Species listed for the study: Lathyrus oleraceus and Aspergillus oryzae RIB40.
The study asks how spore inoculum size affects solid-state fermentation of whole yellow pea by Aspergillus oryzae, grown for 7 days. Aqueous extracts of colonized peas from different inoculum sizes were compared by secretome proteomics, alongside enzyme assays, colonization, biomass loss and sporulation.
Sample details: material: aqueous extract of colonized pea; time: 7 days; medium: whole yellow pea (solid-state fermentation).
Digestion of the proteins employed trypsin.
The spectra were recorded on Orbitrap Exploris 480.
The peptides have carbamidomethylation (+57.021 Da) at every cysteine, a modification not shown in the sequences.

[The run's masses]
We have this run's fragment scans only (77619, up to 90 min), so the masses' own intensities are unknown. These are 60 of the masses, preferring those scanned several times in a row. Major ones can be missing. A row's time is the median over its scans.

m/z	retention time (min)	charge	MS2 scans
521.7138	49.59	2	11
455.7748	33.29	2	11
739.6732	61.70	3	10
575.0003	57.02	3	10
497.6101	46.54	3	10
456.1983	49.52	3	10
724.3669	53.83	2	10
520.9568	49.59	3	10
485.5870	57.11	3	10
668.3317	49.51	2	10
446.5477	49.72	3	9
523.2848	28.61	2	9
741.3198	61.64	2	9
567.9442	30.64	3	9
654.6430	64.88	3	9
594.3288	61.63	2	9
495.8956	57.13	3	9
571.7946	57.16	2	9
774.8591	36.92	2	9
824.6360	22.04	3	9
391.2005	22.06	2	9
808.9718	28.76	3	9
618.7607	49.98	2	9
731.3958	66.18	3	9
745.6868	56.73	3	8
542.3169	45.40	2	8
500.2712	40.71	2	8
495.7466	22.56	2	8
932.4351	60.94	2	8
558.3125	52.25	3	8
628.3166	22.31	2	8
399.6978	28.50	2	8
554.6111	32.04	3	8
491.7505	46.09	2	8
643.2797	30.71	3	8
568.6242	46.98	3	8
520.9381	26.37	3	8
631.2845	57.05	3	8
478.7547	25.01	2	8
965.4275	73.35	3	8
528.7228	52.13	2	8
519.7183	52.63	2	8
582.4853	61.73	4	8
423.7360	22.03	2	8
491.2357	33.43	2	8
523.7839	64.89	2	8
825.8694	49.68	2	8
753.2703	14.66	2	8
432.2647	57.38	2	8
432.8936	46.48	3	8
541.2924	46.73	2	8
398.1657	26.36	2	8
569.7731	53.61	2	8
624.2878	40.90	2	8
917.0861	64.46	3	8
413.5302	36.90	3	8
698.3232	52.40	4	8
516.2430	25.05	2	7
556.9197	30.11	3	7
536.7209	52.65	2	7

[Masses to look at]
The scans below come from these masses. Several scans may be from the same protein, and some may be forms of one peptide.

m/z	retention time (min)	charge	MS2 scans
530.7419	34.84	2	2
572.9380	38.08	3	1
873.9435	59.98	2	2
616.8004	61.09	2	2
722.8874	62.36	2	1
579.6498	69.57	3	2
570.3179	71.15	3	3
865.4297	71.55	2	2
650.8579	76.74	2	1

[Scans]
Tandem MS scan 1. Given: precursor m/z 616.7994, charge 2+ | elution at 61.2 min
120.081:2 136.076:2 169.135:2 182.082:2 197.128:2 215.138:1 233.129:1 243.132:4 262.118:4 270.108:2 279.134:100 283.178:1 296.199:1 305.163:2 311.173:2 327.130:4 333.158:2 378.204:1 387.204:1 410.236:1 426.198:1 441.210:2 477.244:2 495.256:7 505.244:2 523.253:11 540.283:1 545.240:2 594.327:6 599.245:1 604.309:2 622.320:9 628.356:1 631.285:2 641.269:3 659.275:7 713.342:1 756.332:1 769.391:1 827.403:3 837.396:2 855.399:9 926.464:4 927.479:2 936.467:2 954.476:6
Peaks accounted for: 182.082 [y1+], 279.134 [y2+], 378.204 [y3+], 262.118 [b3+], 333.158 [b4+], 545.240 [b6+], 659.275 [b8+], 756.332 [b9+], 855.399 [b10+], 954.476 [b11+], 641.269 [b8-H2O+], 837.396 [b10-H2O+], 936.467 [b11-H2O+], 305.163 [a4+], 631.285 [a8+], 827.403 [a10+], 169.135 [internal PV-CO], 197.128 [internal PV], 270.108 [internal PDG], 296.199 [internal PVV], 311.173 [internal GGPV], 327.130 [internal PDGG], 523.253 [internal PDGGPV], 120.081 [immonium F], 136.076 [immonium Y]
Call: FGGAPDGGPVVPY (99%)
From: tripeptidyl-peptidase II (AO090011000235, Q2U0Z5)

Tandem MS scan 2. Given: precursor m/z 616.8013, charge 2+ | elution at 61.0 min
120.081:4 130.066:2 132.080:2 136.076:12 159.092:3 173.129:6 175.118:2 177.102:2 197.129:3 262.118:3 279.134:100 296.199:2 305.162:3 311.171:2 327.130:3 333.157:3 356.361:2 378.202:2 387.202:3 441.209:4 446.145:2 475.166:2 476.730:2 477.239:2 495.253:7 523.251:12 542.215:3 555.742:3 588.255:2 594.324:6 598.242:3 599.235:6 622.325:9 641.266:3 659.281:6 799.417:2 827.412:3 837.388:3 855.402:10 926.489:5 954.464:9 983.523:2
Same precursor as scan 1 and at about the same time. Recurring here: scan 1's b3+, b4+, b8+, b10+, b11+, y2+ and y3+.
Peaks accounted for: 279.134 [y2+], 378.202 [y3+], 262.118 [b3+], 333.157 [b4+], 659.281 [b8+], 855.402 [b10+], 954.464 [b11+], 641.266 [b8-H2O+], 837.388 [b10-H2O+], 177.102 [a2+], 305.162 [a4+], 197.129 [internal PV], 296.199 [internal PVV], 311.171 [internal GGPV], 327.130 [internal PDGG], 523.251 [internal PDGGPV], 120.081 [immonium F], 136.076 [immonium Y]
Call: FGGAPDGGPVVPY (80%)
From: tripeptidyl-peptidase II (AO090011000235, Q2U0Z5), if the peptide is right

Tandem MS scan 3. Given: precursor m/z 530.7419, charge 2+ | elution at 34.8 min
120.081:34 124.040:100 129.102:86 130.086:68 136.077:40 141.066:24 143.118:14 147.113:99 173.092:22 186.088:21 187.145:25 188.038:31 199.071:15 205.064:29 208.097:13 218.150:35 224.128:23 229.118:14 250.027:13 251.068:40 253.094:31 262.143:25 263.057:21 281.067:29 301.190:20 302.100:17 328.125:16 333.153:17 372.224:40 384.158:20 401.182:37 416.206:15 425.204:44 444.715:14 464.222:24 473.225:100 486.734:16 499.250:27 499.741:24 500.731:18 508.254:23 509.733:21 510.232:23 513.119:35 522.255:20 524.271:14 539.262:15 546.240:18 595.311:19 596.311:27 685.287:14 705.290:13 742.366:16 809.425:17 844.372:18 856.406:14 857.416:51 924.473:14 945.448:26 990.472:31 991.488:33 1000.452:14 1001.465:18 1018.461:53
Peaks accounted for: 147.113 [y1+], 262.143 [y2+], 425.204 [y3+], 524.271 [y4+], 595.311 [y5+], 742.366 [y6+], 856.406 [y7+], 205.064 [b2+], 129.102 [y1-H2O+], 130.086 [y1-NH3+], 141.066 [b2-CH4SO+], 333.153 [internal NFA], 120.081 [immonium F], 136.077 [immonium Y]
Call: GM(+15.99)NFAVYDK (99%)
From: tripeptidyl-peptidase II (AO090011000235, Q2U0Z5)

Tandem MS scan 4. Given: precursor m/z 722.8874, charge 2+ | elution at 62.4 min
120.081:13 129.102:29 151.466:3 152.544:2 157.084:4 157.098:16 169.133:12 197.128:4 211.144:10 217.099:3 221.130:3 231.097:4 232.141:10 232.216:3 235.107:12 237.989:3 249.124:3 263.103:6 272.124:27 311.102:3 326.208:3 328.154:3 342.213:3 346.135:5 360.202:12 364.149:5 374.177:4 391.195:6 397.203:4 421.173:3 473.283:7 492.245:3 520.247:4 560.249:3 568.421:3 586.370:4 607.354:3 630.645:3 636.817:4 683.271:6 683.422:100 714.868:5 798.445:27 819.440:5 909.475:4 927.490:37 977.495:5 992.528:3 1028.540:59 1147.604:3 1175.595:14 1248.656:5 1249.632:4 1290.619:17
Peaks accounted for: 607.354 [y5+], 819.440 [y7+], 977.495 [y9+], 1147.604 [y11+], 1248.656 [y12+], 197.128 [b2+], 129.102 [y1-H2O+], 169.133 [a2+], 120.081 [immonium F]
Call: PVTGLGTPDFAELK (70%)
From: tripeptidyl-peptidase II (AO090011000235, Q2U0Z5), if the peptide is right

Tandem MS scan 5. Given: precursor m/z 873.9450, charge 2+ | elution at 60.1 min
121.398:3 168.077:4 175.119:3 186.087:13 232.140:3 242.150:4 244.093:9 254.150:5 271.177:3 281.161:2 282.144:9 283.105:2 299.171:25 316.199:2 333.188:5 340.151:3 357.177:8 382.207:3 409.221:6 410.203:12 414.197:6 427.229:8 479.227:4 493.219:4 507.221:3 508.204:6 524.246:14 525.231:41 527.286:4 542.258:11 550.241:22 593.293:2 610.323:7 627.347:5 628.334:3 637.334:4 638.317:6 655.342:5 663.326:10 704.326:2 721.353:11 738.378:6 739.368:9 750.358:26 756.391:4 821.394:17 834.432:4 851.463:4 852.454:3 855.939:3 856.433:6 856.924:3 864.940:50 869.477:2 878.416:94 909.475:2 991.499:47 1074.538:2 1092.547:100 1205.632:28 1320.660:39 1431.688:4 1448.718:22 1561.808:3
Peaks accounted for: 175.119 [y1+], 232.140 [y2+], 333.188 [y3+], 493.219 [y4+], 550.241 [y5+], 663.326 [y6+], 750.358 [y7+], 821.394 [y8+], 878.416 [y9+], 991.499 [y10+], 1092.547 [y11+], 1205.632 [y12+], 1320.660 [y13+], 1448.718 [y14+], 1561.808 [y15+], 186.087 [b2+], 299.171 [b3+], 427.229 [b4+], 542.258 [b5+], 655.342 [b6+], 756.391 [b7+], 869.477 [b8+], 1074.538 [y11-H2O+], 1431.688 [y14-NH3+], 168.077 [b2-H2O+], 281.161 [b3-H2O+], 282.144 [b3-NH3+], 409.221 [b4-H2O+], 410.203 [b4-NH3+], 524.246 [b5-H2O+], 525.231 [b5-NH3+], 637.334 [b6-H2O+], 638.317 [b6-NH3+], 738.378 [b7-H2O+], 739.368 [b7-NH3+], 851.463 [b8-H2O+], 852.454 [b8-NH3+], 909.475 [b9-NH3+], 271.177 [a3+], 627.347 [a6+], 864.940 [precursor-H2O++], 242.150 [internal LQ], 244.093 [internal QD], 357.177 [internal LQD], 414.197 [internal GLQD]
Call: QGLQDITLGASIGCTGR (99%)
From: tripeptidyl-peptidase II (AO090011000235, Q2U0Z5)

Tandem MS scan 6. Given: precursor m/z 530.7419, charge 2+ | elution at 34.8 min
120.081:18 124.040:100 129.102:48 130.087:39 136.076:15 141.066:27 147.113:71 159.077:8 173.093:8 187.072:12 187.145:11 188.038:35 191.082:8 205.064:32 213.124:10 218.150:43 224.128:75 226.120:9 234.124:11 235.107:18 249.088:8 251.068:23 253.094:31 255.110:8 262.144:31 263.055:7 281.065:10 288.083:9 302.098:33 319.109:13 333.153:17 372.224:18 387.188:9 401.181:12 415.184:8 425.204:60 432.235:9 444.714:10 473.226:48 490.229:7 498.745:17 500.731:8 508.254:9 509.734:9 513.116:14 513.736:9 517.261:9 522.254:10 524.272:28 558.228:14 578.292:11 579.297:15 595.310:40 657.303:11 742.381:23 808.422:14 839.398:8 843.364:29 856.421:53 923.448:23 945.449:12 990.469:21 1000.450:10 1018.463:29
Same precursor as scan 3 and at about the same time. Recurring here: scan 3's b2+, y1+, y2+, y3+, y4+, y5+, y6+ and y7+.
Peaks accounted for: 147.113 [y1+], 262.144 [y2+], 425.204 [y3+], 524.272 [y4+], 595.310 [y5+], 742.381 [y6+], 856.421 [y7+], 205.064 [b2+], 319.109 [b3+], 129.102 [y1-H2O+], 130.087 [y1-NH3+], 839.398 [y7-NH3+], 141.066 [b2-CH4SO+], 255.110 [b3-CH4SO+], 498.745 [precursor-CH4SO++], 120.081 [immonium F], 136.076 [immonium Y]
Call: GM(+15.99)NFAVYDK (99%)
From: tripeptidyl-peptidase II (AO090011000235, Q2U0Z5)

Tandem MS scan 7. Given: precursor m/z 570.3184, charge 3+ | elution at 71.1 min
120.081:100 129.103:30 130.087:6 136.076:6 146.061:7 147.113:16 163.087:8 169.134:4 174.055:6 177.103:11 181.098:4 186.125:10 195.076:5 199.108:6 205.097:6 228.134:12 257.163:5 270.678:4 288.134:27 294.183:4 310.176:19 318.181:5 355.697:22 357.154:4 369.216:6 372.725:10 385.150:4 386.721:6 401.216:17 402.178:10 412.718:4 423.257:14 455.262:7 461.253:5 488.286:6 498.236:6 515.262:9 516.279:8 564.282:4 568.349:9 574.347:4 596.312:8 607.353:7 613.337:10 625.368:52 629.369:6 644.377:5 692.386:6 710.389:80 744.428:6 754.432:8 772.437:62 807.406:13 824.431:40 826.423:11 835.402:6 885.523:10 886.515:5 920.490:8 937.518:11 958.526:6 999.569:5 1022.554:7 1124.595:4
Peaks accounted for: 147.113 [y1+], 310.176 [y2+], 423.257 [y3+], 613.337 [y4+], 710.389 [y5+], 355.697 [y5++], 824.431 [y6+], 412.718 [y6++], 937.518 [y7+], 257.163 [b3+], 455.262 [b5+], 228.134 [b5++], 568.349 [b6+], 625.368 [b7+], 772.437 [b8+], 386.721 [b8++], 885.523 [b9+], 999.569 [b10+], 129.103 [y1-H2O+], 130.087 [y1-NH3+], 596.312 [y4-NH3+], 807.406 [y6-NH3+], 920.490 [y7-NH3+], 120.081 [b3-H2O++], 607.353 [b7-H2O+], 754.432 [b8-H2O+], 177.103 [internal GF-CO], 181.098 [internal PT-H2O], 186.125 [internal GK], 199.108 [internal PT], 205.097 [internal GF], 288.134 [internal PW(+3.99)], 318.181 [internal LGF], 369.216 [internal PTLG], 401.216 [internal PW(+3.99)L], 402.178 [internal NPW(+3.99)], 515.262 [internal LNPW(+3.99)], 516.279 [internal PTLGF], 564.282 [internal PW(+3.99)LY], 629.369 [internal PTLGFL], 136.076 [immonium Y]
Call: AGKPTLGFLNPW(+3.99)LYK (90%)
From: tripeptidyl-peptidase II (AO090011000235, Q2U0Z5)

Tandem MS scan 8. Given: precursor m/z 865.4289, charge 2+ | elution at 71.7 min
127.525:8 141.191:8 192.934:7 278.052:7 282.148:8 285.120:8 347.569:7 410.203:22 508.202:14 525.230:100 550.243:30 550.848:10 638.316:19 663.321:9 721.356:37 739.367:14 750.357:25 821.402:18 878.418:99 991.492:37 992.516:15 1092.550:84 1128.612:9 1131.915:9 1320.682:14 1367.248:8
Compared with scan 5, the neutral mass is about 17.03 Da lighter. Recurring here: that scan's y5+, y6+, y7+, y8+, y9+, y10+, y11+ and y13+. Shifted by that mass: that scan's b4+ to 410.203, b5+ to 525.230, b6+ to 638.316, b7+ to 739.367.
Peaks accounted for: 550.243 [y5+], 663.321 [y6+], 750.357 [y7+], 821.402 [y8+], 878.418 [y9+], 991.492 [y10+], 1092.550 [y11+], 1320.682 [y13+], 282.148 [b3+], 410.203 [b4+], 525.230 [b5+], 638.316 [b6+], 739.367 [b7+], 508.202 [b5-NH3+], 721.356 [b7-H2O+]
Call: (-17.03)-QGLQDITLGASIGCTGR (99%)
From: tripeptidyl-peptidase II (AO090011000235, Q2U0Z5)

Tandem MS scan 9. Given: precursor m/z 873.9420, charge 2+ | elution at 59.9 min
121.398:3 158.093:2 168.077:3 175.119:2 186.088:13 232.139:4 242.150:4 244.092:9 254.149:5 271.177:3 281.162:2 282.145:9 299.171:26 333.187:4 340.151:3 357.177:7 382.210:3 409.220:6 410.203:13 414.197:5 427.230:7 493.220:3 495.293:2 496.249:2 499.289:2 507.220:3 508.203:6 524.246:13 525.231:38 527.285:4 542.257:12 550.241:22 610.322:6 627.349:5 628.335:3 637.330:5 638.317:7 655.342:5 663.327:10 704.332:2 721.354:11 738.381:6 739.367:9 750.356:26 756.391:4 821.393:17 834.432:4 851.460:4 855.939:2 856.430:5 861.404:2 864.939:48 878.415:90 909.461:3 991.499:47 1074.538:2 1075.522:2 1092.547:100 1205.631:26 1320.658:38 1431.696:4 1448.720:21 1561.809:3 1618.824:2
Same precursor as scan 5 and at about the same time. The peaks in common include that scan's y8+, y9+, y10+, y11+, y12+, y13+, y14+ and y15+.
Peaks accounted for: 175.119 [y1+], 232.139 [y2+], 333.187 [y3+], 493.220 [y4+], 550.241 [y5+], 663.327 [y6+], 750.356 [y7+], 821.393 [y8+], 878.415 [y9+], 991.499 [y10+], 496.249 [y10++], 1092.547 [y11+], 1205.631 [y12+], 1320.658 [y13+], 1448.720 [y14+], 1561.809 [y15+], 1618.824 [y16+], 186.088 [b2+], 299.171 [b3+], 427.230 [b4+], 542.257 [b5+], 655.342 [b6+], 756.391 [b7+], 1074.538 [y11-H2O+], 1075.522 [y11-NH3+], 1431.696 [y14-NH3+], 168.077 [b2-H2O+], 281.162 [b3-H2O+], 282.145 [b3-NH3+], 409.220 [b4-H2O+], 410.203 [b4-NH3+], 524.246 [b5-H2O+], 525.231 [b5-NH3+], 637.330 [b6-H2O+], 638.317 [b6-NH3+], 738.381 [b7-H2O+], 739.367 [b7-NH3+], 851.460 [b8-H2O+], 909.461 [b9-NH3+], 158.093 [a2+], 271.177 [a3+], 627.349 [a6+], 864.939 [precursor-H2O++], 242.150 [internal LQ], 244.092 [internal QD], 357.177 [internal LQD], 414.197 [internal GLQD]
Call: QGLQDITLGASIGCTGR (99%)
From: tripeptidyl-peptidase II (AO090011000235, Q2U0Z5)

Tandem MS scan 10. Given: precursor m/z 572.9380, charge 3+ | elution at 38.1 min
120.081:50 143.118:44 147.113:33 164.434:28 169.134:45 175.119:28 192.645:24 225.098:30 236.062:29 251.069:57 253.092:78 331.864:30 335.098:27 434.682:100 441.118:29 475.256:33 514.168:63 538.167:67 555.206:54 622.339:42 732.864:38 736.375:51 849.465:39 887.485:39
Peaks accounted for: 175.119 [y1+], 475.256 [y4+], 622.339 [y5+], 736.375 [y6+], 849.465 [y7+], 732.864 [y12++], 253.092 [b2+], 434.682 [b7++], 225.098 [a2+], 120.081 [immonium F]
Call: DHYVTHDLNFAQTR (90%)
From: DNA, SC113 (AO090120000337, Q2U688)

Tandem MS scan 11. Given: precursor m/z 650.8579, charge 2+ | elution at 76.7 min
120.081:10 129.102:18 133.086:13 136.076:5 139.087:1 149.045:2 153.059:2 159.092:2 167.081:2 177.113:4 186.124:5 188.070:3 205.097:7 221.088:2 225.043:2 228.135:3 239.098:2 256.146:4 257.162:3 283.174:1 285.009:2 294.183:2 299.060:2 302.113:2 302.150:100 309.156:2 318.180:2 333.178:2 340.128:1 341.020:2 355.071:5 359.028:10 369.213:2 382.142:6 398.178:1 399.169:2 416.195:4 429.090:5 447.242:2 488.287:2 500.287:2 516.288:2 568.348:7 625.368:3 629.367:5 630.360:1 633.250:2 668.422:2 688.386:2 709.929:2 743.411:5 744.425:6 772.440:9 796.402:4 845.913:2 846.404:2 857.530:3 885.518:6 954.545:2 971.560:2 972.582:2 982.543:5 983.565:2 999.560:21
Compared with scan 7, the neutral mass is about 408.23 Da lighter. Recurring here: that scan's b3+, b6+, b7+, b8+, b9+ and b10+. Shifted by that mass: scan 7's y5+ to 302.150 (y2+ here), y6+ to 416.195 (y3+ here).
Peaks accounted for: 205.097 [y1+], 302.150 [y2+], 416.195 [y3+], 257.162 [b3+], 568.348 [b6+], 625.368 [b7+], 772.440 [b8+], 885.518 [b9+], 999.560 [b10+], 500.287 [b10++], 399.169 [y3-NH3+], 982.543 [b10-NH3+], 857.530 [a9+], 186.124 [internal GK], 228.135 [internal LN], 283.174 [internal GKP], 318.180 [internal LGF], 369.213 [internal PTLG], 629.367 [internal PTLGFL], 120.081 [immonium F], 159.092 [immonium W]
Call: AGKPTLGFLNPW (99%)
From: tripeptidyl-peptidase II (AO090011000235, Q2U0Z5)

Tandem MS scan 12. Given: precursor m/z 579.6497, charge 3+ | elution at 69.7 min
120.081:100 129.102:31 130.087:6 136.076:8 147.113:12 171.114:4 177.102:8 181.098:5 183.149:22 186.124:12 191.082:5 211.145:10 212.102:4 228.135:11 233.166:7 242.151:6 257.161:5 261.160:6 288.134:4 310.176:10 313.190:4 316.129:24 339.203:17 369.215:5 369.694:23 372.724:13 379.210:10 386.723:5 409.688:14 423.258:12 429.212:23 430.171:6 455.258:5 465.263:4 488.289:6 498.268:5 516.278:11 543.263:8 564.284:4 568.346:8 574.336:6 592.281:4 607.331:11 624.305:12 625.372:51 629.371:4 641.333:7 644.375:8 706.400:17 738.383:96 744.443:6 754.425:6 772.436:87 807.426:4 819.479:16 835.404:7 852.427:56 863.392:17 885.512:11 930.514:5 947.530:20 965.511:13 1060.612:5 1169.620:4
Compared with scan 7, this peptide measures about 27.99 Da heavier. Shared peaks include that scan's b6+, b7+, b8+, b8++, b9+, y1+, y2+ and y3+. Moved by the same mass, divided by the ion's charge: that scan's y4+ to 641.333, y5+ to 738.383, y5++ to 369.694, y6+ to 852.427, y7+ to 965.511.
Peaks accounted for: 147.113 [y1+], 310.176 [y2+], 423.258 [y3+], 641.333 [y4+], 738.383 [y5+], 369.694 [y5++], 852.427 [y6+], 965.511 [y7+], 257.161 [b3+], 455.258 [b5+], 228.135 [b5++], 568.346 [b6+], 625.372 [b7+], 313.190 [b7++], 772.436 [b8+], 386.723 [b8++], 885.512 [b9+], 129.102 [y1-H2O+], 130.087 [y1-NH3+], 624.305 [y4-NH3+], 835.404 [y6-NH3+], 120.081 [b3-H2O++], 754.425 [b8-H2O+], 744.443 [a8+], 171.114 [internal LG], 186.124 [internal GK], 212.102 [internal NP], 233.166 [internal FL-CO], 261.160 [internal FL], 288.134 [internal PW(+31.99)-CO], 316.129 [internal PW(+31.99)], 369.215 [internal PTLG], 429.212 [internal PW(+31.99)L], 430.171 [internal NPW(+31.99)], 592.281 [internal PW(+31.99)LY], 629.371 [internal PTLGFL], 136.076 [immonium Y]
Call: AGKPTLGFLNPW(+31.99)LYK (90%)
From: tripeptidyl-peptidase II (AO090011000235, Q2U0Z5)

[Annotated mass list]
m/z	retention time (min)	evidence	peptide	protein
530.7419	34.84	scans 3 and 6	GM(+15.99)NFAVYDK	tripeptidyl-peptidase II (Q2U0Z5)
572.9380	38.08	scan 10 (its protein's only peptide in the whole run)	DHYVTHDLNFAQTR	DNA, SC113 (Q2U688) (rests on one peptide)
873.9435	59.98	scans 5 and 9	QGLQDITLGASIGCTGR	tripeptidyl-peptidase II (Q2U0Z5)
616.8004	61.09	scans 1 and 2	FGGAPDGGPVVPY	tripeptidyl-peptidase II (Q2U0Z5)
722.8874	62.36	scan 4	PVTGLGTPDFAELK (uncertain)	tripeptidyl-peptidase II (Q2U0Z5), if the peptide is right
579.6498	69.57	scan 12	AGKPTLGFLNPW(+31.99)LYK	tripeptidyl-peptidase II (Q2U0Z5)
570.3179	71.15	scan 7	AGKPTLGFLNPW(+3.99)LYK	tripeptidyl-peptidase II (Q2U0Z5)
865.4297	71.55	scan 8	(-17.03)-QGLQDITLGASIGCTGR	tripeptidyl-peptidase II (Q2U0Z5)
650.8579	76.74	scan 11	AGKPTLGFLNPW	tripeptidyl-peptidase II (Q2U0Z5)

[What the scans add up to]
- Scans 1, 3, 5, 6, 7, 8, 9, 11 and 12: 5 peptides of tripeptidyl-peptidase II (AO090011000235, Q2U0Z5). These scans cover residues 483-491, 521-535, 539-555 and 558-570 of its 600 residues. Scans 2 and 4 may belong here too.